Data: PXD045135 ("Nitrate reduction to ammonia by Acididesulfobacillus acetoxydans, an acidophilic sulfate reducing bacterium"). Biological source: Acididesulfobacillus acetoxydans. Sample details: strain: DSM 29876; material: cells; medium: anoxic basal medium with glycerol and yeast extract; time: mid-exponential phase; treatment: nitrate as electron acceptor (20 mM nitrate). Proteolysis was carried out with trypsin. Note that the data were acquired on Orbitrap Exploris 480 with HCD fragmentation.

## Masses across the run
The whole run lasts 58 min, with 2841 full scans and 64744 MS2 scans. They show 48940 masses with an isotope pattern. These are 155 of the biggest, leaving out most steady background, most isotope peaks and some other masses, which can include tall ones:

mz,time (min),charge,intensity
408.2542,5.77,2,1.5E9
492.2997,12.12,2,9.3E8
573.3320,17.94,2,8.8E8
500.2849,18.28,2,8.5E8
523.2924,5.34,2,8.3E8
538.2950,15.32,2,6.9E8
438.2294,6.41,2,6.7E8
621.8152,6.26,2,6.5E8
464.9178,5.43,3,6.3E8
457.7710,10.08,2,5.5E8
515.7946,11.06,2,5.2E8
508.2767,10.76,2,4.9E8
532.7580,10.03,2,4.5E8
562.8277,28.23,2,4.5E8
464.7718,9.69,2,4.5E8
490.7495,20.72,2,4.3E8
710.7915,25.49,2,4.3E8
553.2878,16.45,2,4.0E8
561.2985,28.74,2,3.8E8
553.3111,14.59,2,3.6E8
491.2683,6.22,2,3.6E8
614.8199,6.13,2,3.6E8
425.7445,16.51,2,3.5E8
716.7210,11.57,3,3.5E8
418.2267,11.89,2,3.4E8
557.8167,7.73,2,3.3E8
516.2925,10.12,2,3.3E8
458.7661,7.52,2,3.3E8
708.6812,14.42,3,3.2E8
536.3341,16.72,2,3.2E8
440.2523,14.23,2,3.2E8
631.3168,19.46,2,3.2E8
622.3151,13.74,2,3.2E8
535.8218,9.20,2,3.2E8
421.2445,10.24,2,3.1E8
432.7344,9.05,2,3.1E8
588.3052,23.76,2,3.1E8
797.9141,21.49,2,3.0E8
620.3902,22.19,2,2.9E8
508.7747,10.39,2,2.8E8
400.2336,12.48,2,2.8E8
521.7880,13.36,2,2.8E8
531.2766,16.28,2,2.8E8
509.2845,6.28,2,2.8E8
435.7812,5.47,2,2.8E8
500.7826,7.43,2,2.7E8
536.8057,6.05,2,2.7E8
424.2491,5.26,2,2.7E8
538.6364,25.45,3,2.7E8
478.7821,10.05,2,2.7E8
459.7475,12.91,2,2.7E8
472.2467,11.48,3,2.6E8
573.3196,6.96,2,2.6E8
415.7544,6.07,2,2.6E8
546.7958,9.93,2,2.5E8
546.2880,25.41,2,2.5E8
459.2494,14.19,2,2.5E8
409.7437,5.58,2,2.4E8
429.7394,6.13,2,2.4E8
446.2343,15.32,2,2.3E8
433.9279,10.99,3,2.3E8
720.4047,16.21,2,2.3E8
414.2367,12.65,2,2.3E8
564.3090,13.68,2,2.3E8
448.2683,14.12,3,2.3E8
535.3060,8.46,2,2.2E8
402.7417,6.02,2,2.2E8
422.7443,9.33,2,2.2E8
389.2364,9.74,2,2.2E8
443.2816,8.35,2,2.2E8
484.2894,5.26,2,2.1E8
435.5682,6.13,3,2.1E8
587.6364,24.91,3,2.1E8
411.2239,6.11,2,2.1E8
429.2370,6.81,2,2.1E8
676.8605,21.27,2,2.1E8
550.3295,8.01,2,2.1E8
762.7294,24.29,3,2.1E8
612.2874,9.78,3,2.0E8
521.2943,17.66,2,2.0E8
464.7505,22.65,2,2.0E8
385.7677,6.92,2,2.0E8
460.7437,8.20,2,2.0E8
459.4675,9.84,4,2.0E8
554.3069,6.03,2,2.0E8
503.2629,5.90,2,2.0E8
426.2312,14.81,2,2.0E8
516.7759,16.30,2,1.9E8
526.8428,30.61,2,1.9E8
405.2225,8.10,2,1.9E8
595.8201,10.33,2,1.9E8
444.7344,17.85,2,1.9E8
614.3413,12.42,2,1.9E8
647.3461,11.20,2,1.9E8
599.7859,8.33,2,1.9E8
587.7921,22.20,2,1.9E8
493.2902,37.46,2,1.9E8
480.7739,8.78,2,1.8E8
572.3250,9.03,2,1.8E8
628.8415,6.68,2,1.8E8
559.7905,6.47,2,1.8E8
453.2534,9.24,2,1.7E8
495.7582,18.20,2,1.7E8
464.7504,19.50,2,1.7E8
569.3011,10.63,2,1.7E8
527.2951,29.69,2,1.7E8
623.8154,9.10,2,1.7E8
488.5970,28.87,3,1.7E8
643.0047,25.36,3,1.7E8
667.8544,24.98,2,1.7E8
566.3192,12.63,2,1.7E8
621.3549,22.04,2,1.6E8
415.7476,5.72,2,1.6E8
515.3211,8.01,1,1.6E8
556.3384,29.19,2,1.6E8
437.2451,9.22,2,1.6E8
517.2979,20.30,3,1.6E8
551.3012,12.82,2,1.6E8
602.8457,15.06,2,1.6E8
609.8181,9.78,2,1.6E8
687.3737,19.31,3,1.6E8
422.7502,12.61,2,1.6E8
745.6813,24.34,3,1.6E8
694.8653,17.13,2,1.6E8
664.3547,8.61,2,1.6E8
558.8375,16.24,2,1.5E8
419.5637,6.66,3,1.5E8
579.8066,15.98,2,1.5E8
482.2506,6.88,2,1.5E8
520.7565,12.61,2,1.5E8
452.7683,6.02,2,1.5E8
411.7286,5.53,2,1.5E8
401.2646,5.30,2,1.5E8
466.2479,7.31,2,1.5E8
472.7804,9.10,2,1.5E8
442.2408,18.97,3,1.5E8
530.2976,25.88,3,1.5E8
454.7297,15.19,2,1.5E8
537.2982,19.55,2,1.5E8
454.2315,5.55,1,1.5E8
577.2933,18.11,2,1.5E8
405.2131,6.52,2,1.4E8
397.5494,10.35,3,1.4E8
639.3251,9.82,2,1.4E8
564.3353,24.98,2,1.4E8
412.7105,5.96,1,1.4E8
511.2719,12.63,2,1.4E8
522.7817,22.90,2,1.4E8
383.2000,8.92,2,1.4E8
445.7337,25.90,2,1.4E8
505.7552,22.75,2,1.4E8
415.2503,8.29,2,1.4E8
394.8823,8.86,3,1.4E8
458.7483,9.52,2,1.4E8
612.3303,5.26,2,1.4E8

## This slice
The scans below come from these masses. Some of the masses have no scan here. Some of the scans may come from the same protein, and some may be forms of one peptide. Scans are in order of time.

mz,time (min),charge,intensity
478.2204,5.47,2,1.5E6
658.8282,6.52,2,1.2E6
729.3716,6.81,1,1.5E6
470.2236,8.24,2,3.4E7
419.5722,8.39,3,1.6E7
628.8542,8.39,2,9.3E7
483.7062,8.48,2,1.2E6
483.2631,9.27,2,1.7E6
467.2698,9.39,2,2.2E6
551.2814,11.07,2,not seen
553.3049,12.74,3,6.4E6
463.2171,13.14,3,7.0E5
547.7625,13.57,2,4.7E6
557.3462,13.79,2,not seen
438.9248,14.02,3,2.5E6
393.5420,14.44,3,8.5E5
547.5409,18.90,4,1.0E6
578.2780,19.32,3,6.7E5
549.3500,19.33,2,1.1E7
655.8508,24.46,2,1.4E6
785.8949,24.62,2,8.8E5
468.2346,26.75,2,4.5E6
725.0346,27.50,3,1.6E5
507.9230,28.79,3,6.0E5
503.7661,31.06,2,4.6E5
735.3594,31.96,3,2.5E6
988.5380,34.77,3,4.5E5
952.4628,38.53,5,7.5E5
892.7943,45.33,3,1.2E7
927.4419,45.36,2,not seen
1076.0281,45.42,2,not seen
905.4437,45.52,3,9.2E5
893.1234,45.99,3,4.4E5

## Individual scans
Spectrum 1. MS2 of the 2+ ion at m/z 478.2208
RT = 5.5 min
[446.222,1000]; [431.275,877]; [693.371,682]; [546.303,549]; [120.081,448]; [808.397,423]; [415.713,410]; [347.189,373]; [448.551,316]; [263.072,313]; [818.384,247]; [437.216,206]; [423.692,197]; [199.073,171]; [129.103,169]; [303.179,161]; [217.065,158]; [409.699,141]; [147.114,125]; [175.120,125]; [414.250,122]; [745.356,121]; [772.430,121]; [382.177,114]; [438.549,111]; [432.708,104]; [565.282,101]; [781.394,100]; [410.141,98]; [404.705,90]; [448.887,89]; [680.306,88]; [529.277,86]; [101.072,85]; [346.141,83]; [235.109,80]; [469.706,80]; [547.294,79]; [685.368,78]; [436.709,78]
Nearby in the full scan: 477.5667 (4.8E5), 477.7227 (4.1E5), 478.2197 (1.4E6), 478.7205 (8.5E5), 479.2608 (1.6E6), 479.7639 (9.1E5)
Explained peaks: {"147.114": "y1", "431.275": "y3", "546.303": "y4", "693.371": "y5", "347.189": "y5²⁺", "808.397": "y6", "404.705": "y6²⁺", "263.072": "b2", "410.141": "b3", "129.103": "y1-H2O", "414.250": "y3-NH3", "529.277": "y4-NH3", "199.073": "b2-CH4SO", "346.141": "b3-CH4SO", "446.222": "prec-CH4SO²⁺", "469.706": "prec-NH3²⁺", "101.072": "imm Q", "120.081": "imm F"}
Best match: M(ox)DFDQRK (confidence 99%)
Source protein: Uncharacterized protein (DEACI_0266, A0A8S0X2Z7)

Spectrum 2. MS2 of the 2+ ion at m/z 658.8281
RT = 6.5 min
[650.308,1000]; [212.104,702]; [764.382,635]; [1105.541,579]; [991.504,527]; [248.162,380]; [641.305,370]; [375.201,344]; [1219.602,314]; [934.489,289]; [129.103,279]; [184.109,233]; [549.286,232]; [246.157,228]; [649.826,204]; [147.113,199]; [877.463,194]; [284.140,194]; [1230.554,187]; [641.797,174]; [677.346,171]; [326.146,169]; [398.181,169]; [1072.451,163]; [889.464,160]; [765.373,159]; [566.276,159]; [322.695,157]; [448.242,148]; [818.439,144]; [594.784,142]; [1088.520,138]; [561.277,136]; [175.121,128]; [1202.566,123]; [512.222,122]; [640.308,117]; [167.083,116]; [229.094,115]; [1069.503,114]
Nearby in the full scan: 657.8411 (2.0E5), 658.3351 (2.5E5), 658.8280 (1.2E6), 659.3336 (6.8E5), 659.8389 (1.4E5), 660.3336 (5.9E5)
Explained peaks: {"147.113": "y1", "248.162": "y2", "448.242": "y4", "549.286": "y5", "677.346": "y6", "764.382": "y7", "877.463": "y8", "934.489": "y9", "991.504": "y10", "1105.541": "y11", "1219.602": "y12", "212.104": "b2", "326.146": "b3", "640.308": "b7", "1069.503": "b11", "129.103": "y1-H2O", "1088.520": "y11-NH3", "1202.566": "y12-NH3", "184.109": "a2", "649.826": "prec-H2O²⁺", "650.308": "prec-NH3²⁺", "229.094": "int NN"}
Best match: PNNGGLSQTAETK (confidence 99%)
Source protein: Uncharacterized protein (DEACI_0266, A0A8S0X2Z7)

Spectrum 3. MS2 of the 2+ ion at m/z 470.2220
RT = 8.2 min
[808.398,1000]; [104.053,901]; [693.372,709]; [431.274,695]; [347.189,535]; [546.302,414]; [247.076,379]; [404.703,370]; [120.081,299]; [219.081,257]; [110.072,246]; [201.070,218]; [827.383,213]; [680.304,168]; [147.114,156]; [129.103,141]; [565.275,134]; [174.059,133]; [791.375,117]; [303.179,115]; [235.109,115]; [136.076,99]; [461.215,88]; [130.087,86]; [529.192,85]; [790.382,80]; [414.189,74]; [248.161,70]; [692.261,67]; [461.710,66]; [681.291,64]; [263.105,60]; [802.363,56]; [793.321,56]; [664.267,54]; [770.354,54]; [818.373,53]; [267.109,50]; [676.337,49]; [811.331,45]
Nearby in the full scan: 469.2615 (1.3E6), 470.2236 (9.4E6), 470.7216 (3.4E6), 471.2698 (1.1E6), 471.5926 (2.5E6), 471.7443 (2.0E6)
Compared with scan 1, this peptide measures about 16.00 Da lighter. The peaks in common include that scan's y1, y3, y4, y5, y5²⁺, y6 and y6²⁺. Shifted by that mass: scan 1's b2 to 247.076.
Explained peaks: {"147.114": "y1", "431.274": "y3", "546.302": "y4", "693.372": "y5", "347.189": "y5²⁺", "808.398": "y6", "404.703": "y6²⁺", "247.076": "b2", "129.103": "y1-H2O", "130.087": "y1-NH3", "790.382": "y6-H2O", "791.375": "y6-NH3", "219.081": "a2", "461.215": "prec-H2O²⁺", "461.710": "prec-NH3²⁺", "235.109": "int DF-CO", "263.105": "int DF", "104.053": "imm M", "120.081": "imm F"}
Best match: MDFDQRK (confidence 98%)
Source protein: Uncharacterized protein (DEACI_0266, A0A8S0X2Z7)

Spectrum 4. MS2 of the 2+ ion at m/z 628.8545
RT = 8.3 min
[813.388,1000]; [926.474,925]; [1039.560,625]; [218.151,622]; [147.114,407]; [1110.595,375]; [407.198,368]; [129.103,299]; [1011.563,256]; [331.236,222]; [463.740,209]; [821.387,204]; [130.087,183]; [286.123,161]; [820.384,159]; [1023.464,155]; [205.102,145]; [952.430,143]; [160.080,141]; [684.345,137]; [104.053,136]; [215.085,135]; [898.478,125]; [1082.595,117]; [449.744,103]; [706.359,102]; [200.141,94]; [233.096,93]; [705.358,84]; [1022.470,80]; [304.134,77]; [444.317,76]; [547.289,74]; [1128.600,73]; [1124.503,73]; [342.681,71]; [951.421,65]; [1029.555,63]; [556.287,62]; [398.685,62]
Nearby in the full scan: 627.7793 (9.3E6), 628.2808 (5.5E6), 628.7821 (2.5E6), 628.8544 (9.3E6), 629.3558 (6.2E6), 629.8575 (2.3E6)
Explained peaks: {"147.114": "y1", "218.151": "y2", "331.236": "y3", "444.317": "y4", "1029.555": "y9", "556.287": "b5", "684.345": "b6", "813.388": "b7", "407.198": "b7²⁺", "926.474": "b8", "463.740": "b8²⁺", "1039.560": "b9", "1110.595": "b10", "129.103": "y1-H2O", "130.087": "y1-NH3", "200.141": "y2-H2O", "398.685": "b7-NH3²⁺", "547.289": "b10-NH3²⁺", "898.478": "a8", "1011.563": "a9", "1082.595": "a10"}
Best match: ARQEAQEIIAK (confidence 99%)
Source protein: ATP synthase subunit b (atpF, A0A8S0X330)
Probable second peptide in the scan: MTAMDSATNNAK [z=2] - b2 233.096, b3 304.134, y7 705.358, y8 820.384, y9 951.421

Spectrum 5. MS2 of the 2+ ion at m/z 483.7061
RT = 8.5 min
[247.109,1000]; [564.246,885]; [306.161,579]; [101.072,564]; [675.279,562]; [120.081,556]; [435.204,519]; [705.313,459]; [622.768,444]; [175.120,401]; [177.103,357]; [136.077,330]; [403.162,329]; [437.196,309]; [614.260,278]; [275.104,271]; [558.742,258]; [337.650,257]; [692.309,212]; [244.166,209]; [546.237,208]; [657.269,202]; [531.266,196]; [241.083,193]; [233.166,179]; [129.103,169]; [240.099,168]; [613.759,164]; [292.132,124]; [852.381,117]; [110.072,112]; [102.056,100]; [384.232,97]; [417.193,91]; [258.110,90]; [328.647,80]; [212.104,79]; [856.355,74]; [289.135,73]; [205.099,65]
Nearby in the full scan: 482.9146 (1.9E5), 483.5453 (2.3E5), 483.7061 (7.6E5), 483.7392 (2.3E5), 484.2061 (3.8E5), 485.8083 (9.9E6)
Explained peaks: {"175.120": "y1", "306.161": "y2", "435.204": "y3", "564.246": "y4", "692.309": "y5", "275.104": "b2", "403.162": "b3", "289.135": "y2-NH3", "417.193": "y3-H2O", "546.237": "y4-H2O", "675.279": "y5-NH3", "337.650": "y5-H2O²⁺", "247.109": "a2", "240.099": "int QE-H2O", "258.110": "int QE", "292.132": "int YQ", "101.072": "imm Q", "102.056": "imm E", "136.077": "imm Y"}
Best match: (pyro)-EYQEEMR (confidence 75%)
Source protein: ATP synthase subunit b (atpF, A0A8S0X330), if the peptide is right

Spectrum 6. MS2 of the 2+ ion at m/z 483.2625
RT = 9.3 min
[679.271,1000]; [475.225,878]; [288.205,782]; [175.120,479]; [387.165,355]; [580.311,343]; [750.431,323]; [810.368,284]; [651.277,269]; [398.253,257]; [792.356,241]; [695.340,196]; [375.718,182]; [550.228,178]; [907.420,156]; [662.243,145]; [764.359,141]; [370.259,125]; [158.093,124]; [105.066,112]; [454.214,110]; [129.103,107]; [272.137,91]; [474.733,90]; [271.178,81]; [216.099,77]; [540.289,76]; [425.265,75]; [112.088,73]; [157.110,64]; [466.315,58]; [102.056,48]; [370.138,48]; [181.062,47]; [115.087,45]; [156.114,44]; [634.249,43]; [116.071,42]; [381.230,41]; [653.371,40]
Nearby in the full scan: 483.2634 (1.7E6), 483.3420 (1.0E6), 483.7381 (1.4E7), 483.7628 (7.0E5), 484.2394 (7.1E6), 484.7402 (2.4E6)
Explained peaks: {"175.120": "y1", "288.205": "y2", "425.265": "y3", "540.289": "y4", "653.371": "y5", "750.431": "y6", "375.718": "y6²⁺", "216.099": "b2", "157.110": "y1-H2O", "158.093": "y1-NH3", "271.178": "y2-NH3", "112.088": "imm R-NH3"}
Best match: SQPLDHIR (confidence 99%)
Source protein: HAD super (Sub IA) hydrolase, TIGR02254 (DEACI_1398, A0A8S0X4T5)
Probable second peptide in the scan: RDDYELR [z=2] - b2 272.137, b3 387.165, b4 550.228, y4 580.311, b5 679.271, y5 695.340, b6 792.356, y6 810.368

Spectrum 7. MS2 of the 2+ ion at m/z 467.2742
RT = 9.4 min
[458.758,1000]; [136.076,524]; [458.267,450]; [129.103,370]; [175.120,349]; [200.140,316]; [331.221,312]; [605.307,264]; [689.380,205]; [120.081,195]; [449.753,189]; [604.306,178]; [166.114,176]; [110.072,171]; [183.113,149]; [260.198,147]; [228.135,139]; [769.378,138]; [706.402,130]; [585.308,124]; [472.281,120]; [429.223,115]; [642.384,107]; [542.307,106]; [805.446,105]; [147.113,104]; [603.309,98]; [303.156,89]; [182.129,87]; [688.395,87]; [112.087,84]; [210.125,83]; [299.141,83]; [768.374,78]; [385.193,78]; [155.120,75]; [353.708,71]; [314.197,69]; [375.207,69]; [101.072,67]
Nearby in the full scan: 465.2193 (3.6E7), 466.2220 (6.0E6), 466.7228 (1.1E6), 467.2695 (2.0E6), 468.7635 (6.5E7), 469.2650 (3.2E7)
Explained peaks: {"147.113": "y1", "260.198": "y2", "472.281": "y4", "642.384": "y6", "805.446": "y7", "129.103": "y1-H2O", "542.307": "b5-NH3", "458.267": "prec-H2O²⁺", "458.758": "prec-NH3²⁺", "136.076": "imm Y"}
Best match: KYVAPDLK (confidence 99%)
Source protein: Uncharacterized protein (DEACI_0266, A0A8S0X2Z7)

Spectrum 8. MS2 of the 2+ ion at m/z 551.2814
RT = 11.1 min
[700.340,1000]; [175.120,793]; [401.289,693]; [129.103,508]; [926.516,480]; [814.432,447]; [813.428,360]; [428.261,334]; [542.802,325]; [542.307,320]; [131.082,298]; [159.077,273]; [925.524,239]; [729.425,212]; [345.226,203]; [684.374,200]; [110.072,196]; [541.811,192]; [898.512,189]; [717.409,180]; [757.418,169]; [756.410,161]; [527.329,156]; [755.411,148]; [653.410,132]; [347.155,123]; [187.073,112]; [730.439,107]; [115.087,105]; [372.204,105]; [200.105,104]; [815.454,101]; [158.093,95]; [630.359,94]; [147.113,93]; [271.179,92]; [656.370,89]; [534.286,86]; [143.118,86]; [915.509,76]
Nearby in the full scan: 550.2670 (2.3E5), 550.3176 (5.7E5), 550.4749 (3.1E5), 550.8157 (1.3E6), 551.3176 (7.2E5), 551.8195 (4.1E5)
Explained peaks: {"175.120": "y1", "428.261": "y4", "527.329": "y5", "656.370": "y6", "757.418": "y7", "814.432": "y8", "187.073": "b2", "158.093": "y1-NH3", "159.077": "a2"}
Best match: GETGTEVPGVR (confidence 99%)
Source protein: Germination protease (gpr, A0A8S0X6Q4)
Probable second peptide in the scan: SAGRVNDLIR [z=2] - y3 401.289, y5 630.359, b7 700.340, y6 729.425

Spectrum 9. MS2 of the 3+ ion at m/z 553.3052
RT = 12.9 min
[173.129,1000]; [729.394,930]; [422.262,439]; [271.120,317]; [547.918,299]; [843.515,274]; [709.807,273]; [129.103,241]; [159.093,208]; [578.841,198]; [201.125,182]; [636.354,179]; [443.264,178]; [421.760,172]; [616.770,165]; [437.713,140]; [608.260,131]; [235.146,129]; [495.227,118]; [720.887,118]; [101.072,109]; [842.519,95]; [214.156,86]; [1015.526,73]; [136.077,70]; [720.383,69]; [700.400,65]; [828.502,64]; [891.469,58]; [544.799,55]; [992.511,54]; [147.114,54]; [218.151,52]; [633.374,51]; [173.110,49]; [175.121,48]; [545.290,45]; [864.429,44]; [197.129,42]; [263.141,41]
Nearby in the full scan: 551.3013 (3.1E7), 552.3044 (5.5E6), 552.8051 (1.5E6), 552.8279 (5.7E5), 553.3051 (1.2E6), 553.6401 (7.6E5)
Explained peaks: {"147.114": "y1", "218.151": "y2", "443.264": "y5", "700.400": "y7", "828.502": "y8", "578.841": "y11²⁺", "636.354": "y12²⁺", "729.394": "y13²⁺", "201.125": "b2", "720.887": "b13²⁺", "129.103": "y1-H2O", "720.383": "y13-H2O²⁺", "173.129": "a2", "101.072": "imm Q", "159.093": "imm W"}
Best match: TVWDSQLKKEPGAAK (confidence 99%)
Source protein: Uncharacterized protein (DEACI_0266, A0A8S0X2Z7)

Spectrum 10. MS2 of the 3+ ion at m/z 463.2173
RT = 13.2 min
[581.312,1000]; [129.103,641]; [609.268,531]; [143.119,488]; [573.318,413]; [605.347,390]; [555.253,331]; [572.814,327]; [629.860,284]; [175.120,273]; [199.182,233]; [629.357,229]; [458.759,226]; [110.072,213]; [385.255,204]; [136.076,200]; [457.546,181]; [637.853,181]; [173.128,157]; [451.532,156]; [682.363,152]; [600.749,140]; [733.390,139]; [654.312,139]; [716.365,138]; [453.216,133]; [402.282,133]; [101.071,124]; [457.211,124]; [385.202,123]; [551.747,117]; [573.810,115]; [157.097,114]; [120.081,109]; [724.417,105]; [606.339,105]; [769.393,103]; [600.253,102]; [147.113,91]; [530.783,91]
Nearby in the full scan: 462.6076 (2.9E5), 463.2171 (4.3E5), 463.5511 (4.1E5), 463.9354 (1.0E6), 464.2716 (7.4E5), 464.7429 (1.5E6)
Explained peaks: {"175.120": "y1", "402.282": "y3", "555.253": "y4", "551.747": "y9²⁺", "609.268": "y10²⁺", "385.255": "y3-NH3", "600.253": "y10-H2O²⁺", "600.749": "y10-NH3²⁺", "143.119": "a2", "457.211": "prec-H2O³⁺", "457.546": "prec-NH3³⁺", "101.071": "imm Q", "120.081": "imm F"}
Best match: GIDAFNSQDKVR plus a calcium ion in place of two protons (+37.947 Da), site not determined (confidence 40%)
Source protein: Uncharacterized protein (DEACI_0266, A0A8S0X2Z7), if the peptide is right

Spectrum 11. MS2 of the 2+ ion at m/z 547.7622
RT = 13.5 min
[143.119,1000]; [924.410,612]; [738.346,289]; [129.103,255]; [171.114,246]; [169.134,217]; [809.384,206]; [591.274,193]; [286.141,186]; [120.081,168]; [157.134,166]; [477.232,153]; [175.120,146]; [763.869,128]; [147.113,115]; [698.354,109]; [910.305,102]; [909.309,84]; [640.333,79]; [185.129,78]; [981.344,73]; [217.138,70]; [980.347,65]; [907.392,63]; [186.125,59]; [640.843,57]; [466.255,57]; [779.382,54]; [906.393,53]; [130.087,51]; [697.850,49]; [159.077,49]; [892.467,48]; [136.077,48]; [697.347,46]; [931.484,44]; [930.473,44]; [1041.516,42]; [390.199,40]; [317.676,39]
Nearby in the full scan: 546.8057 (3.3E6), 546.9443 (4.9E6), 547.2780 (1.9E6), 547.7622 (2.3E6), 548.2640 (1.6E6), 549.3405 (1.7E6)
Explained peaks: {"147.113": "y1", "390.199": "y3", "477.232": "y4", "591.274": "y5", "738.346": "y6", "809.384": "y7", "924.410": "y8", "171.114": "b2", "286.141": "b3", "129.103": "y1-H2O", "130.087": "y1-NH3", "906.393": "y8-H2O", "143.119": "a2", "120.081": "imm F"}
Best match: GIDAFNSQDK (confidence 99%)
Source protein: Uncharacterized protein (DEACI_0266, A0A8S0X2Z7)

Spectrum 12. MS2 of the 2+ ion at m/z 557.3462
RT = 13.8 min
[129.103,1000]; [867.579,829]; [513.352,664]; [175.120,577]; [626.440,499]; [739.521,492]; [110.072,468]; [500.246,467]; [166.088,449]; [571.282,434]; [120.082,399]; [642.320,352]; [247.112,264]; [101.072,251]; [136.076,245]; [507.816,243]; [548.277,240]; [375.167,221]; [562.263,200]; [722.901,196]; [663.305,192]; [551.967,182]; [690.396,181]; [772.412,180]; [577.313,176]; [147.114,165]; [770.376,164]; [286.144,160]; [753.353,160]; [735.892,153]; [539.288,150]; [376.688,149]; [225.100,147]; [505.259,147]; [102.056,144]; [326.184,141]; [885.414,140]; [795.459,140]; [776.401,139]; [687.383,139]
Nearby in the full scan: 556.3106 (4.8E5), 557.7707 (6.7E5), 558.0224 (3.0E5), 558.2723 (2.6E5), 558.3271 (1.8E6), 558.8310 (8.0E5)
Explained peaks: {"147.114": "y1", "513.352": "y4", "626.440": "y5", "739.521": "y6", "867.579": "y7", "507.816": "y8²⁺", "247.112": "b2", "375.167": "b3", "129.103": "y1-H2O", "101.072": "imm Q"}
Best match: VM(ox)QILPIRK (confidence 99%)
Source protein: 4-hydroxybutyrate coenzyme A transferase (DEACI_1118, A0A8S0Y2A6)
Probable second peptide in the scan: VKHETSLEFNSADQAAGMHR [z=4] - y1 175.120, y4 500.246, y5 571.282, y6 642.320, y7 770.376

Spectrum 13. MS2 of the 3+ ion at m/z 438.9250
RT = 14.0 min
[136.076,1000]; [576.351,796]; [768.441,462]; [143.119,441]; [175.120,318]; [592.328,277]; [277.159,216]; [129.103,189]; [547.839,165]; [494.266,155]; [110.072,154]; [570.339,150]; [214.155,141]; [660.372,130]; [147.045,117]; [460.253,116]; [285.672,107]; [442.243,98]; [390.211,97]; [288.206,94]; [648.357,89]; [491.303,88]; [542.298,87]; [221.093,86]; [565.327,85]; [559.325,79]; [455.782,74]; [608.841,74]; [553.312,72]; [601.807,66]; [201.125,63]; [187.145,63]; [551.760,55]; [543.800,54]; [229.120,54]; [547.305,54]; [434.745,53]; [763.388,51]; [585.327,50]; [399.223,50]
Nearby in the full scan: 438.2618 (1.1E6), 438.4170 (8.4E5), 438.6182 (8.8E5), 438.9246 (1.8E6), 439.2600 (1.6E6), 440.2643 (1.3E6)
Explained peaks: none
Best match: unassigned

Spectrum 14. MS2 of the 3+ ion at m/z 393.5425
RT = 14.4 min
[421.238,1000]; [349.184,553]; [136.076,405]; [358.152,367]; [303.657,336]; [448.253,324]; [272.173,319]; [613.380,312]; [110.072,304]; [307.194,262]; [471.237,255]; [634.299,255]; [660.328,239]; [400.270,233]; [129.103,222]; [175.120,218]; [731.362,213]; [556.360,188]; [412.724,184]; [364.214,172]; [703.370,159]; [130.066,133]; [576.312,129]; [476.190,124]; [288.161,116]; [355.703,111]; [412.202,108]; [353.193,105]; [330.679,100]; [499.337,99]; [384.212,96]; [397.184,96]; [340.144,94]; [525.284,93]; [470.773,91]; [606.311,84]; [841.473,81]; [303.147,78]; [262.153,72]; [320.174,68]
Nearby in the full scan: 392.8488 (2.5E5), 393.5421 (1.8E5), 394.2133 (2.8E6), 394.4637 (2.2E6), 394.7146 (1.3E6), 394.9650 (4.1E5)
Explained peaks: {"175.120": "y1", "262.153": "y2", "349.184": "y3", "448.253": "y4", "576.312": "y6", "320.174": "b2", "660.328": "b5", "731.362": "b6", "303.147": "b2-NH3", "703.370": "a6", "412.202": "int PWGA", "136.076": "imm Y"}
Best match: YRPWGAVSSR (confidence 99%)
Source protein: DUF4115 domain-containing protein (DEACI_2583, A0A8S0W8S8)
Probable second peptide in the scan: GYHLYVGGNGGVKPR [z=4] - y2 272.173, b3 358.152, y3 400.270, b4 471.237, y4 499.337, y5 556.360, y6 613.380, b5 634.299, y9 841.473

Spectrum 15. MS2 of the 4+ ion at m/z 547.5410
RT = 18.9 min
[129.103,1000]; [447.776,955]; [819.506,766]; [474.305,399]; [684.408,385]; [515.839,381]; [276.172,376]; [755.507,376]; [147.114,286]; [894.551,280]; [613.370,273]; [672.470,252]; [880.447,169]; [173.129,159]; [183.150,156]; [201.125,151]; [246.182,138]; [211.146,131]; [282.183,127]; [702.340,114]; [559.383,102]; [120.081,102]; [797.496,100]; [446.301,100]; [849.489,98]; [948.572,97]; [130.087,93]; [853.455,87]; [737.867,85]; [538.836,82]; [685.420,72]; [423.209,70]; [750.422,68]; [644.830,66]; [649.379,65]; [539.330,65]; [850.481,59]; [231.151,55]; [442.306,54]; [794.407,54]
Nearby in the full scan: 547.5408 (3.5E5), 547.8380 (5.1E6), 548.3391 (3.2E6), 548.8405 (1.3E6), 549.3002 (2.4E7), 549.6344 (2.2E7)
Explained peaks: {"880.447": "y9", "644.830": "y13²⁺", "702.340": "y14²⁺", "737.867": "y15²⁺", "794.407": "y16²⁺"}
Best match: IGTSIQLADTGIHPGSGVGNHR (confidence 60%)
Source protein: Germination protease (gpr, A0A8S0X6Q4), if the peptide is right
Probable second peptide in the scan: FKM(ox)LLTVVK [z=2] - y1 147.114, y2 246.182, b2 276.172, b3 423.209, y4 446.301, y5 559.383, b5 649.379, y6 672.470, b6 750.422, y7 819.506, b7 849.489

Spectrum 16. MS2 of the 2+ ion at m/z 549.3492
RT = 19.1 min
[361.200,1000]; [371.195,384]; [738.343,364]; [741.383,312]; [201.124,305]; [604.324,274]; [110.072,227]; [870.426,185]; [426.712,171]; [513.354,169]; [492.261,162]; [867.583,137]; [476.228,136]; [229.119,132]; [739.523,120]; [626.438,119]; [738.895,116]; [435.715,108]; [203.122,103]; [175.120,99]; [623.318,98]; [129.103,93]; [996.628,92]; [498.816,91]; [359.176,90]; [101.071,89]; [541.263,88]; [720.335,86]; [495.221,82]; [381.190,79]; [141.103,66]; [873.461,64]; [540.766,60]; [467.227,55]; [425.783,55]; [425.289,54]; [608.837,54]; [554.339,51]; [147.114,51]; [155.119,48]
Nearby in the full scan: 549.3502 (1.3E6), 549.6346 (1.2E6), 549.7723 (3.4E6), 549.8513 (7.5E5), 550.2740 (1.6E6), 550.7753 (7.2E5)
Relative to scan 12, this peptide measures about 15.99 Da lighter. The peaks in common include that scan's y1, y4, y5, y6 and y7. Moved by the same mass: that scan's b3 to 359.176.
Explained peaks: {"147.114": "y1", "513.354": "y4", "626.438": "y5", "739.523": "y6", "867.583": "y7", "359.176": "b3", "129.103": "y1-H2O", "425.783": "y7-NH3²⁺", "203.122": "a2", "101.071": "imm Q"}
Best match: VMQILPIRK (confidence 90%)
Source protein: 4-hydroxybutyrate coenzyme A transferase (DEACI_1118, A0A8S0Y2A6)

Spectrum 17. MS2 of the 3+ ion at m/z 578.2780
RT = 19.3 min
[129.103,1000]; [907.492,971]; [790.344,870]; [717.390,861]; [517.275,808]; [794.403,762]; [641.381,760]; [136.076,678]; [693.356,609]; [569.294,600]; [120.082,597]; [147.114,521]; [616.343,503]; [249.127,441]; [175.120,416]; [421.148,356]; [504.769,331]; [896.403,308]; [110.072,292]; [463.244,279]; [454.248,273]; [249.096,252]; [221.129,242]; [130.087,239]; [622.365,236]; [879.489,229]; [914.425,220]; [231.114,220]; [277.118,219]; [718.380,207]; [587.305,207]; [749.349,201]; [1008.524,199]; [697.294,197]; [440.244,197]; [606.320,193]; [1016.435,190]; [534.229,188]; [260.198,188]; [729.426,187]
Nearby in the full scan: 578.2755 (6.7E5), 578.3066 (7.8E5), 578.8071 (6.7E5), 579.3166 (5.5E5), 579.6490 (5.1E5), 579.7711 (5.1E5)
Explained peaks: {"175.120": "y1", "517.275": "y4", "616.343": "y5", "717.390": "y6", "790.344": "b6", "1016.435": "b8", "463.244": "y8-H2O²⁺", "136.076": "imm Y"}
Best match: KYGYYDPETVENVR (confidence 90%)
Source protein: 4-hydroxybutyrate coenzyme A transferase (DEACI_1118, A0A8S0Y2A6)

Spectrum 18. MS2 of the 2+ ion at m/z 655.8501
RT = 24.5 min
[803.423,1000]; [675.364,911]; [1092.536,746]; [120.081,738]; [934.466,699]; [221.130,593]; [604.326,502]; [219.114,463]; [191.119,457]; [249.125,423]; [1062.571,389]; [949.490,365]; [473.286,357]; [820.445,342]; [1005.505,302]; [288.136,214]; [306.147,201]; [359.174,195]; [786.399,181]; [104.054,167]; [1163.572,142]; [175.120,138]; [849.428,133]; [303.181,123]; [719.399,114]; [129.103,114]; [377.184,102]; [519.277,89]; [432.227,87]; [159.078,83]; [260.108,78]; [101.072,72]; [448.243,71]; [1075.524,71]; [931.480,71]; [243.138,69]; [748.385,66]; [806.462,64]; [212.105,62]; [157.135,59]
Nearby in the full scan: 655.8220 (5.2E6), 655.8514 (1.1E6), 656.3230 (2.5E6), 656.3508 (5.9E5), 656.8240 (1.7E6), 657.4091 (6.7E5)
Explained peaks: {"448.243": "y4", "519.277": "y5", "719.399": "y7", "820.445": "y8", "949.490": "y9", "1062.571": "y10", "249.125": "b2", "129.103": "y1-H2O", "803.423": "y8-NH3", "931.480": "y9-H2O", "221.130": "a2", "120.081": "imm F"}
Best match: TFIETSLATAEK (confidence 99%)
Source protein: ATP synthase subunit b (atpF, A0A8S0X330)
Probable second peptide in the scan: FASAMQAMGIQR [z=2] - y1 175.120, b2 219.114, y2 303.181, b3 306.147, b4 377.184, y4 473.286, y5 604.326, y6 675.364, y8 934.466, y9 1005.505, y10 1092.536, y11 1163.572

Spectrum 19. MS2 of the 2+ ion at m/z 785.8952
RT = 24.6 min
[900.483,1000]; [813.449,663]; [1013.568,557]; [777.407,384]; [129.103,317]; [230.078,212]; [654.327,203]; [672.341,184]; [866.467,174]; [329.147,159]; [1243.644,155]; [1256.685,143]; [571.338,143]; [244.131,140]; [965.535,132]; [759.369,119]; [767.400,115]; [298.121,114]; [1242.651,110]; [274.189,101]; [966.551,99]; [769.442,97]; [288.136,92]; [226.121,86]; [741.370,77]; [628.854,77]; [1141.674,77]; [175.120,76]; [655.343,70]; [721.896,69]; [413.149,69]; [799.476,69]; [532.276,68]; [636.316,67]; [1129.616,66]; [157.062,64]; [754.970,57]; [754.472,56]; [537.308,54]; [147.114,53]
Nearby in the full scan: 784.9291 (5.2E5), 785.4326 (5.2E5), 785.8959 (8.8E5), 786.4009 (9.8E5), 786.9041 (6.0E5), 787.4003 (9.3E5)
Explained peaks: {"147.114": "y1", "537.308": "y5", "767.400": "y7", "866.467": "y8", "965.535": "y9", "1242.651": "y11", "230.078": "b2", "329.147": "b3", "129.103": "y1-H2O", "1243.644": "y11 iso1"}
Best match: NDVNYVVTEYGVAK (confidence 99%)
Source protein: 4-hydroxybutyrate coenzyme A transferase (DEACI_1118, A0A8S0Y2A6)
Probable second peptide in the scan: EWDKLSPAIEEVR [z=2] - y1 175.120, y2 274.189, y4 532.276, b5 672.341, b6 759.369, y7 813.449, y8 900.483, y9 1013.568, y11 1256.685

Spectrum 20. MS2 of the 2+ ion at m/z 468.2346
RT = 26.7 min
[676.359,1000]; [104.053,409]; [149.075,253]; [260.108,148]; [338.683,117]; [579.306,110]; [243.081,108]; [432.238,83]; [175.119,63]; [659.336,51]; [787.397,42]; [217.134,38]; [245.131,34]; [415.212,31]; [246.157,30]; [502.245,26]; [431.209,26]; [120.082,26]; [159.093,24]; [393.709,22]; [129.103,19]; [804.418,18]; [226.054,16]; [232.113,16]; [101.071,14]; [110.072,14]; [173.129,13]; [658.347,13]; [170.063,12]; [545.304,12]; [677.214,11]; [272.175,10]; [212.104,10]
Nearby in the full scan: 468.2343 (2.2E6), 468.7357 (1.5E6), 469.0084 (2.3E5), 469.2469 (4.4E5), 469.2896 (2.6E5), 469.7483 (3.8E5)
Explained peaks: {"175.119": "y1", "246.157": "y2", "432.238": "y3", "579.306": "y4", "676.359": "y5", "338.683": "y5²⁺", "804.418": "y6", "260.108": "b2", "415.212": "y3-NH3", "659.336": "y5-NH3", "787.397": "y6-NH3", "243.081": "b2-NH3", "232.113": "a2", "217.134": "int PF-CO", "245.131": "int PF", "431.209": "int PFW", "502.245": "int PFWA", "101.071": "imm Q", "104.053": "imm M", "120.082": "imm F", "159.093": "imm W"}
Best match: MQPFWAR (confidence 99%)
Source protein: Multimeric flavodoxin WrbA (DEACI_2488, A0A8S0W8F9)

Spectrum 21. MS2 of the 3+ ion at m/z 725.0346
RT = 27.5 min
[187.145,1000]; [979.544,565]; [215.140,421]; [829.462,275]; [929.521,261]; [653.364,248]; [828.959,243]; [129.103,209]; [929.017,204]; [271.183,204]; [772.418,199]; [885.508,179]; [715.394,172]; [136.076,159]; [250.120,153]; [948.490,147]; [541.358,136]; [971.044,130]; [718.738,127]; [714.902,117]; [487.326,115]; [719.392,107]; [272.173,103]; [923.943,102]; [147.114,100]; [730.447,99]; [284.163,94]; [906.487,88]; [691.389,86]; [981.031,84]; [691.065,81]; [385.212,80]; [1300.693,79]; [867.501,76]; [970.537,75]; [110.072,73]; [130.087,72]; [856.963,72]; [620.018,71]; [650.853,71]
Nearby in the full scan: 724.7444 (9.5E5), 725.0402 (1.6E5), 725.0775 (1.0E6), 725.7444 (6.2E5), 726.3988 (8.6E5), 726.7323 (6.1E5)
Explained peaks: {"541.358": "y4", "271.183": "y4²⁺", "948.490": "y15²⁺", "250.120": "a2", "136.076": "imm Y"}
Best match: NYFDYSKEELLDDPRIR (confidence 60%)
Source protein: Glucosamine-6-phosphate isomerase/6-phosphogluconolactonase (DEACI_1403, A0A8S0X4F7), if the peptide is right
Probable second peptide in the scan: TLTSLIDKFNATHKDIQVK [z=3] - y1 147.114, b2 215.140, y4 487.326, y6 730.447, y7 867.501, y11 1300.693

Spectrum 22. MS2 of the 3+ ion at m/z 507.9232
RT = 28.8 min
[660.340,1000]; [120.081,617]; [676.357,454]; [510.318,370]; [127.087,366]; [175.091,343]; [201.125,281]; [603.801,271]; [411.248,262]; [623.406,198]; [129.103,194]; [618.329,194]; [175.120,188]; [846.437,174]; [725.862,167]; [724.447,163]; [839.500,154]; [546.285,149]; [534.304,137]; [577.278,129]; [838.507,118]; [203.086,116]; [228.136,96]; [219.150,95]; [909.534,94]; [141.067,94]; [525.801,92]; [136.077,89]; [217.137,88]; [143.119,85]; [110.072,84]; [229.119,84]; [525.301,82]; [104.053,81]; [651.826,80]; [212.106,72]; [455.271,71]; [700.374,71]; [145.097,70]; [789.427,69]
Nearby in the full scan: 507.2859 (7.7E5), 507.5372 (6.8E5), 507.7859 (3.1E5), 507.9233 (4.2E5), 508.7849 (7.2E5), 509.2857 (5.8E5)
Explained peaks: {"175.120": "y1", "676.357": "y5", "546.285": "y8²⁺", "603.801": "y9²⁺", "660.340": "y10²⁺", "725.862": "y11²⁺", "203.086": "b2", "651.826": "y10-NH3²⁺", "175.091": "a2", "201.125": "int ID-CO", "229.119": "int ID", "104.053": "imm M", "120.081": "imm F"}
Best match: AMIDRMQPFWAR (confidence 99%)
Source protein: Multimeric flavodoxin WrbA (DEACI_2488, A0A8S0W8F9)

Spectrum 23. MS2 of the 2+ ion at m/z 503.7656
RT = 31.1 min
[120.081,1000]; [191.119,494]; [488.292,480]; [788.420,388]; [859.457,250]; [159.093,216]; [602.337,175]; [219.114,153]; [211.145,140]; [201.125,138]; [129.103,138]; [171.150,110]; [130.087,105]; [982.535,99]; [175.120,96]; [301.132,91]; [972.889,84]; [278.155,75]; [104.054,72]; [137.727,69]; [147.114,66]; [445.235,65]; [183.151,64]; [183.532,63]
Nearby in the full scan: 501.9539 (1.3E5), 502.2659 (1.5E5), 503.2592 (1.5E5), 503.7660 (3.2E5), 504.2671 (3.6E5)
Explained peaks: {"147.114": "y1", "278.155": "y2", "488.292": "y4", "602.337": "y5", "788.420": "y6", "859.457": "y7", "219.114": "b2", "129.103": "y1-H2O", "130.087": "y1-NH3", "191.119": "a2", "183.151": "int PL-CO", "211.145": "int PL", "301.132": "int WN", "104.054": "imm M", "120.081": "imm F", "159.093": "imm W"}
Best match: FAWNPLMK (confidence 99%)
Source protein: ATP synthase subunit b (atpF, A0A8S0X330)

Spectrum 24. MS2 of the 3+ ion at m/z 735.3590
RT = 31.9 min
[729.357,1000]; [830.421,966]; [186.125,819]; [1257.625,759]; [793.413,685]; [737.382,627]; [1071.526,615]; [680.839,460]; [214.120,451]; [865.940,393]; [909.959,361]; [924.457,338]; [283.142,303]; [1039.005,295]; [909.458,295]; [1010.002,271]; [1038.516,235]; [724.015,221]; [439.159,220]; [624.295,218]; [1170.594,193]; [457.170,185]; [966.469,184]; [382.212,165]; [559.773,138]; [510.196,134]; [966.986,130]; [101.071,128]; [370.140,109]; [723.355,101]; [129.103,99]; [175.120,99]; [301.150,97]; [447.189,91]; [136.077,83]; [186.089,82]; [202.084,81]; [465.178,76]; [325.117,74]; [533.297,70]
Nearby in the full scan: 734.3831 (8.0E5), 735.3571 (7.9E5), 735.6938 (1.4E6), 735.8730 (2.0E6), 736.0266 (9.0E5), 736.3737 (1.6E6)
Explained peaks: {"175.120": "y1", "559.773": "y9²⁺", "624.295": "y10²⁺", "680.839": "y11²⁺", "737.382": "y12²⁺", "830.421": "y13²⁺", "865.940": "y14²⁺", "909.458": "y15²⁺", "966.469": "y16²⁺", "1010.002": "y17²⁺", "1038.516": "y18²⁺", "186.089": "b2", "370.140": "b4-NH3", "457.170": "b5-NH3", "101.071": "a1", "729.357": "prec-H2O³⁺", "202.084": "int SN", "909.959": "y15²⁺ iso1"}
Best match: QGSNSAWLLEQAMQEARER (confidence 99%)
Source protein: Multimeric flavodoxin WrbA (DEACI_2488, A0A8S0W8F9)
Probable second peptide in the scan: NVSVFMPYADSLK [z=2] - b2 214.120, b3 301.150, y5 533.297, y7 793.413, y8 924.457, y9 1071.526, y10 1170.594, y11 1257.625

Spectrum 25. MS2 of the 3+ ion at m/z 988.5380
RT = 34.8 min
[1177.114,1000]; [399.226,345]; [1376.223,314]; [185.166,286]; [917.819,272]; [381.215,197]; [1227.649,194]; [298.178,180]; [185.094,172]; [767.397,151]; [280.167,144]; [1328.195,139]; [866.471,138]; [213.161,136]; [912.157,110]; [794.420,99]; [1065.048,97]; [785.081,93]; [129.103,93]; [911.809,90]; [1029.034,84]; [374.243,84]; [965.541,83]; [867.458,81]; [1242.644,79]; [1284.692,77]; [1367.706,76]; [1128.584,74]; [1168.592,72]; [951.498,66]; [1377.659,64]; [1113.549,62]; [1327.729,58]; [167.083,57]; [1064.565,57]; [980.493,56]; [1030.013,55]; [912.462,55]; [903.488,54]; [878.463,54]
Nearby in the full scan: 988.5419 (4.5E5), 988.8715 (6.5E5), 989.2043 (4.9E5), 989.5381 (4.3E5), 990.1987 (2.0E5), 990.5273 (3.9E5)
Compared with scan 19, this peptide measures about 1392.82 Da heavier. Shared peaks include scan 19's y7, y8, y9 and y11.
Explained peaks: {"374.243": "y4", "767.397": "y7", "866.471": "y8", "965.541": "y9", "1128.584": "y10", "1242.644": "y11", "878.463": "y16²⁺", "1029.034": "y19²⁺", "1064.565": "y20²⁺", "1177.114": "y23²⁺", "1227.649": "y24²⁺", "1376.223": "y27²⁺", "917.819": "y27³⁺", "213.161": "b2", "129.103": "y1-H2O", "1168.592": "y23-NH3²⁺", "1367.706": "y27-NH3²⁺", "185.166": "a2", "167.083": "int PS-H2O", "185.094": "int PS", "280.167": "int PSL-H2O", "298.178": "int PSL", "399.226": "int PSLT"}
Best match: IVPSLTPGAAVTTGKNDVNYVVTEYGVAK (confidence 90%)
Source protein: 4-hydroxybutyrate coenzyme A transferase (DEACI_1118, A0A8S0Y2A6)

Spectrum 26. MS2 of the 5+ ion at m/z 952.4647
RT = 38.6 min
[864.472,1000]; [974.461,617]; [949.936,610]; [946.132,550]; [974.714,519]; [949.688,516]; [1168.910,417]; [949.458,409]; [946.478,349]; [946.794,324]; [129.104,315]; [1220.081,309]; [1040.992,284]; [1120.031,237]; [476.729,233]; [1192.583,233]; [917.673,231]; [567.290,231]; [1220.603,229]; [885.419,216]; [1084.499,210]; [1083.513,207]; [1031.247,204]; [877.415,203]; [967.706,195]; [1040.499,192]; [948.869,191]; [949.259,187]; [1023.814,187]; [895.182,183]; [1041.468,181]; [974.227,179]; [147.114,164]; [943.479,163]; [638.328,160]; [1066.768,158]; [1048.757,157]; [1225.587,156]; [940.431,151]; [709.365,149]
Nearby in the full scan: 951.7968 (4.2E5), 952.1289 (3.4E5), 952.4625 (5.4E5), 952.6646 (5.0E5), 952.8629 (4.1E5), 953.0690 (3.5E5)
Explained peaks: none
Best match: no peptide assigned

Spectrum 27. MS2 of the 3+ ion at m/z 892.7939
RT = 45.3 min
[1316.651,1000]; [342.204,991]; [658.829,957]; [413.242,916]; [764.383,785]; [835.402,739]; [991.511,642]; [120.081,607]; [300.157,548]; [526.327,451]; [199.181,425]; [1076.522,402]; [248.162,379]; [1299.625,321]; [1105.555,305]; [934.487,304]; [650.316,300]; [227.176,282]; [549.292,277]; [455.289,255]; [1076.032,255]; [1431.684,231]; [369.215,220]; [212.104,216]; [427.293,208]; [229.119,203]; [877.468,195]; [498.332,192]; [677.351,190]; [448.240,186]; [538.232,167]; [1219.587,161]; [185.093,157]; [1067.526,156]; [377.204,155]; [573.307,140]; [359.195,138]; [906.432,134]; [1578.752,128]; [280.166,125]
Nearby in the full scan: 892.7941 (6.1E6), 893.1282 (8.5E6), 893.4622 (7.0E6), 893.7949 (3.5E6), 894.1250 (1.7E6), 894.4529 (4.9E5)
Relative to scan 2, the neutral mass is about 1359.72 Da heavier. The peaks in common include scan 2's y4, y5, y6, y7, y8, y9, y10 and y11.
Explained peaks: {"248.162": "y2", "377.204": "y3", "448.240": "y4", "549.292": "y5", "677.351": "y6", "764.383": "y7", "877.468": "y8", "934.487": "y9", "991.511": "y10", "1105.555": "y11", "1316.651": "y13", "658.829": "y13²⁺", "1431.684": "y14", "1578.752": "y15", "1076.032": "y21²⁺", "227.176": "b2", "342.204": "b3", "455.289": "b4", "526.327": "b5", "359.195": "y3-H2O", "1299.625": "y13-NH3", "650.316": "y13-NH3²⁺", "199.181": "a2", "427.293": "a4", "498.332": "a5", "185.093": "int PS", "212.104": "int PN", "229.119": "int ID", "300.157": "int DLA", "369.215": "int LAPS", "413.242": "int IDLA", "573.307": "int PSIAGF", "120.081": "imm F"}
Best match: LIDLAPSIAGFFDPNNGGLSQTAETK (confidence 99%)
Source protein: Uncharacterized protein (DEACI_0266, A0A8S0X2Z7)

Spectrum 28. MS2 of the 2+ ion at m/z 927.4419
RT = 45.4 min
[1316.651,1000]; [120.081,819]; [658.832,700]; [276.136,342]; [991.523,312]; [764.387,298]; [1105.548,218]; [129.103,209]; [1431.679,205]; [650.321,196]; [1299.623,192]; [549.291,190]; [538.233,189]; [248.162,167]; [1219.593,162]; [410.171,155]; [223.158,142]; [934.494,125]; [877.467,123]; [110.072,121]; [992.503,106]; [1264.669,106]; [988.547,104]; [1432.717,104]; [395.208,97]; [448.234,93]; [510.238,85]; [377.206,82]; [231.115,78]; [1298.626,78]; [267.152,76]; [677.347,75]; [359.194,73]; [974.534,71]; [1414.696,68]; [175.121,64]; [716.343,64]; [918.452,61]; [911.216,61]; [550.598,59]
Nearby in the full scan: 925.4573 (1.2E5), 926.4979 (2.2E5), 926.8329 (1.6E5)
Compared with scan 2, this peptide measures about 537.23 Da heavier. Shared peaks include scan 2's y5, y6, y7, y8, y9, y10, y11 and y12.
Explained peaks: {"248.162": "y2", "377.206": "y3", "549.291": "y5", "677.347": "y6", "764.387": "y7", "877.467": "y8", "934.494": "y9", "991.523": "y10", "1105.548": "y11", "1219.593": "y12", "1316.651": "y13", "658.832": "y13²⁺", "1431.679": "y14", "716.343": "y14²⁺", "276.136": "b3", "538.233": "b5", "129.103": "y1-H2O", "359.194": "y3-H2O", "1298.626": "y13-H2O", "1299.623": "y13-NH3", "650.321": "y13-NH3²⁺", "510.238": "a5", "410.171": "int FFD", "120.081": "imm F"}
Best match: AGFFDPNNGGLSQTAETK (confidence 99%)
Source protein: Uncharacterized protein (DEACI_0266, A0A8S0X2Z7)

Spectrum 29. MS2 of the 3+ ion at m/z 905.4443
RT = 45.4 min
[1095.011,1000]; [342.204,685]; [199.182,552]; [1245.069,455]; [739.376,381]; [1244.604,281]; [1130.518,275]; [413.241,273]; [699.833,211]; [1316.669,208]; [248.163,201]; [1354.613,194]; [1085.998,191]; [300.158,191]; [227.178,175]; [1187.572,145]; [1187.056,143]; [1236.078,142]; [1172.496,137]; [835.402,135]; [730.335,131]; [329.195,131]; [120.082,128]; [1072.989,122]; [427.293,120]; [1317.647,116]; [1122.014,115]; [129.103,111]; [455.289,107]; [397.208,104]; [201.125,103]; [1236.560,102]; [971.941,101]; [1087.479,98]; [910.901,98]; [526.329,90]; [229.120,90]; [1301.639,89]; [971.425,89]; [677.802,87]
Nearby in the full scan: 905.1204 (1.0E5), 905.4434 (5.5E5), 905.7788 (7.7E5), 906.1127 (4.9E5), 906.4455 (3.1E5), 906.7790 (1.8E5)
Explained peaks: {"248.163": "y2", "1316.669": "y13", "910.901": "y17²⁺", "1095.011": "y21²⁺", "1130.518": "y22²⁺", "1187.056": "y23²⁺", "1244.604": "y24²⁺", "227.178": "b2", "342.204": "b3", "455.289": "b4", "526.329": "b5", "129.103": "y1-H2O", "1085.998": "y21-H2O²⁺", "1122.014": "y22-NH3²⁺", "1236.078": "y24-NH3²⁺", "199.182": "a2", "427.293": "a4", "201.125": "int SI", "229.120": "int ID", "300.158": "int DLA", "413.241": "int IDLA", "120.082": "imm F"}
Best match: LIDLAPSIAGFFDPNNGGLSQTAETK and a calcium ion in place of two protons (+37.947 Da), position not fixed by the fragments (confidence 40%)
Source protein: Uncharacterized protein (DEACI_0266, A0A8S0X2Z7), if the peptide is right

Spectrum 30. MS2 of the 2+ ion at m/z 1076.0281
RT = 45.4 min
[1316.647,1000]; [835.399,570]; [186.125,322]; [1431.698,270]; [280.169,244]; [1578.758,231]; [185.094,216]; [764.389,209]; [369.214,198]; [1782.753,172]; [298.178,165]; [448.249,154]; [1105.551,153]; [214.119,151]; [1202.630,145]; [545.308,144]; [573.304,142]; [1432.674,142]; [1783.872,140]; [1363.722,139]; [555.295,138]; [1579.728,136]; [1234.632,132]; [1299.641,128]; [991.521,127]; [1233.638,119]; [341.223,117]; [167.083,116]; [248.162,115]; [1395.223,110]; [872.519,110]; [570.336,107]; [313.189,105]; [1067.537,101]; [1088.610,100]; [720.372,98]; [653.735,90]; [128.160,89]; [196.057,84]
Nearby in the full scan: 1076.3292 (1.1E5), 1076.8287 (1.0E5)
Against scan 28, this peptide measures about 297.17 Da heavier. Recurring here: that scan's y2, y7, y10, y11, y13 and y14. Moved by the same mass: scan 28's b3 to 573.304 (b6 here), b5 to 835.399 (b8 here).
Explained peaks: {"248.162": "y2", "448.249": "y4", "764.389": "y7", "991.521": "y10", "1105.551": "y11", "1316.647": "y13", "1431.698": "y14", "1578.758": "y15", "185.094": "b2", "298.178": "b3", "369.214": "b4", "573.304": "b6", "720.372": "b7", "835.399": "b8", "1299.641": "y13-NH3", "167.083": "b2-H2O", "280.169": "b3-H2O", "555.295": "b6-H2O", "341.223": "a4", "545.308": "a6"}
Best match: PSIAGFFDPNNGGLSQTAETK (confidence 99%)
Source protein: Uncharacterized protein (DEACI_0266, A0A8S0X2Z7)

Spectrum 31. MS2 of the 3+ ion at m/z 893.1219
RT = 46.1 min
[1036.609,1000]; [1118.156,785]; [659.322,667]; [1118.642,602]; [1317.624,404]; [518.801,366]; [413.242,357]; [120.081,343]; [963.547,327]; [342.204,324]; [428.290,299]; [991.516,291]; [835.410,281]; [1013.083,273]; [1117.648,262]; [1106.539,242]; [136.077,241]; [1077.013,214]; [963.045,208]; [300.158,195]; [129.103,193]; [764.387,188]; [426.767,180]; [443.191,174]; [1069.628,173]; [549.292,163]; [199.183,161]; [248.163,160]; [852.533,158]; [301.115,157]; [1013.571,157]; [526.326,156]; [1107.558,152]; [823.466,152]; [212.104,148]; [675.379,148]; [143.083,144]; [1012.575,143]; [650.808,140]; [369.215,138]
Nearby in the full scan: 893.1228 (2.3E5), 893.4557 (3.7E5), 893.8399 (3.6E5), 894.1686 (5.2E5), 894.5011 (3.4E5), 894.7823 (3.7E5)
Against scan 27, the neutral mass is about 0.98 Da heavier. Shared peaks include scan 27's b3, b5, y2, y5, y7 and y10. Shifted by that mass, divided by the ion's charge: that scan's y11 to 1106.539, y13 to 1317.624, y13²⁺ to 659.322.
Explained peaks: {"248.163": "y2", "549.292": "y5", "764.387": "y7", "991.516": "y10", "1106.539": "y11", "1317.624": "y13", "659.322": "y13²⁺", "342.204": "b3", "526.326": "b5", "129.103": "y1-H2O", "650.808": "y13-NH3²⁺", "199.183": "a2", "300.158": "int DLA", "369.215": "int LAPS", "413.242": "int IDLA", "120.081": "imm F"}
Best match: LIDLAPSIAGFFDPNN(deam)GGLSQTAETK (confidence 85%)
Source protein: Uncharacterized protein (DEACI_0266, A0A8S0X2Z7)

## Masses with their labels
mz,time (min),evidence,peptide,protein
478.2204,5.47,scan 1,M(ox)DFDQRK,Uncharacterized protein (A0A8S0X2Z7)
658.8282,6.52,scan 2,PNNGGLSQTAETK,Uncharacterized protein (A0A8S0X2Z7)
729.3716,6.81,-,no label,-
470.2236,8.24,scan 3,MDFDQRK,Uncharacterized protein (A0A8S0X2Z7)
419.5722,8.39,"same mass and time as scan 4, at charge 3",ARQEAQEIIAK,atpF
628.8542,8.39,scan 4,ARQEAQEIIAK,atpF
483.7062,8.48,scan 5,(pyro)-EYQEEMR (uncertain),"atpF, if the peptide is right"
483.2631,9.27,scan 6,SQPLDHIR,"HAD super (Sub IA) hydrolase, TIGR02254 (A0A8S0X4T5)"
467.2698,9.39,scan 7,KYVAPDLK,Uncharacterized protein (A0A8S0X2Z7)
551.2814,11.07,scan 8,GETGTEVPGVR,gpr
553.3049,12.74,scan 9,TVWDSQLKKEPGAAK,Uncharacterized protein (A0A8S0X2Z7)
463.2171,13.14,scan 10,GIDAFNSQDKVR + a calcium ion in place of two protons (+37.947 Da) (site open) (only a guess),"Uncharacterized protein (A0A8S0X2Z7), if the peptide is right"
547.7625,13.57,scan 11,GIDAFNSQDK,Uncharacterized protein (A0A8S0X2Z7)
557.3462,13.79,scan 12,VM(ox)QILPIRK,4-hydroxybutyrate coenzyme A transferase (A0A8S0Y2A6)
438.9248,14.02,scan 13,no label,-
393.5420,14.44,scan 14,YRPWGAVSSR,DUF4115 domain-containing protein (A0A8S0W8S8)
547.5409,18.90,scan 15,IGTSIQLADTGIHPGSGVGNHR (uncertain),"gpr, if the peptide is right"
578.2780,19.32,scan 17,KYGYYDPETVENVR,4-hydroxybutyrate coenzyme A transferase (A0A8S0Y2A6)
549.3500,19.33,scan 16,VMQILPIRK,4-hydroxybutyrate coenzyme A transferase (A0A8S0Y2A6)
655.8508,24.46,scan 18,TFIETSLATAEK,atpF
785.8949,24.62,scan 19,NDVNYVVTEYGVAK,4-hydroxybutyrate coenzyme A transferase (A0A8S0Y2A6)
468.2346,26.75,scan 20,MQPFWAR,Multimeric flavodoxin WrbA (A0A8S0W8F9)
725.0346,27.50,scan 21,NYFDYSKEELLDDPRIR (uncertain),"Glucosamine-6-phosphate isomerase/6-phosphogluconolactonase (A0A8S0X4F7), if the peptide is right"
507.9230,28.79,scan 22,AMIDRMQPFWAR,Multimeric flavodoxin WrbA (A0A8S0W8F9)
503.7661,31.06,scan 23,FAWNPLMK,atpF
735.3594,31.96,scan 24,QGSNSAWLLEQAMQEARER,Multimeric flavodoxin WrbA (A0A8S0W8F9)
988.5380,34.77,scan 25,IVPSLTPGAAVTTGKNDVNYVVTEYGVAK,4-hydroxybutyrate coenzyme A transferase (A0A8S0Y2A6)
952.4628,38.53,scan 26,no label,-
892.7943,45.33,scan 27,LIDLAPSIAGFFDPNNGGLSQTAETK,Uncharacterized protein (A0A8S0X2Z7)
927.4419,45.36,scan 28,AGFFDPNNGGLSQTAETK,Uncharacterized protein (A0A8S0X2Z7)
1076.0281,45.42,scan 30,PSIAGFFDPNNGGLSQTAETK,Uncharacterized protein (A0A8S0X2Z7)
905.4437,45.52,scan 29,LIDLAPSIAGFFDPNNGGLSQTAETK + a calcium ion in place of two protons (+37.947 Da) (site open) (only a guess),"Uncharacterized protein (A0A8S0X2Z7), if the peptide is right"
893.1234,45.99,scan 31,LIDLAPSIAGFFDPNN(deam)GGLSQTAETK,Uncharacterized protein (A0A8S0X2Z7)

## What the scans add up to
- Scans 1, 2, 3, 7, 9, 11, 27, 28, 30 and 31: 8 peptides of Uncharacterized protein (DEACI_0266, A0A8S0X2Z7). These scans cover residues 1-7, 118-151, 190-204 and 219-228 of its 264 residues. Scans 10 and 29 may belong here too.
- Scans 4, 18 and 23: 3 peptides of ATP synthase subunit b (atpF, A0A8S0X330). These scans cover residues 26-33, 40-51 and 70-80 of its 162 residues. Scan 5 may belong here too.
- Scans 12, 16, 17, 19 and 25: 4 peptides of 4-hydroxybutyrate coenzyme A transferase (DEACI_1118, A0A8S0Y2A6). These scans cover residues 56-77 and 369-397 of its 432 residues.
- Scans 20, 22 and 24: 3 peptides of Multimeric flavodoxin WrbA (DEACI_2488, A0A8S0W8F9). These scans cover residues 14-32 and 97-108 of its 190 residues.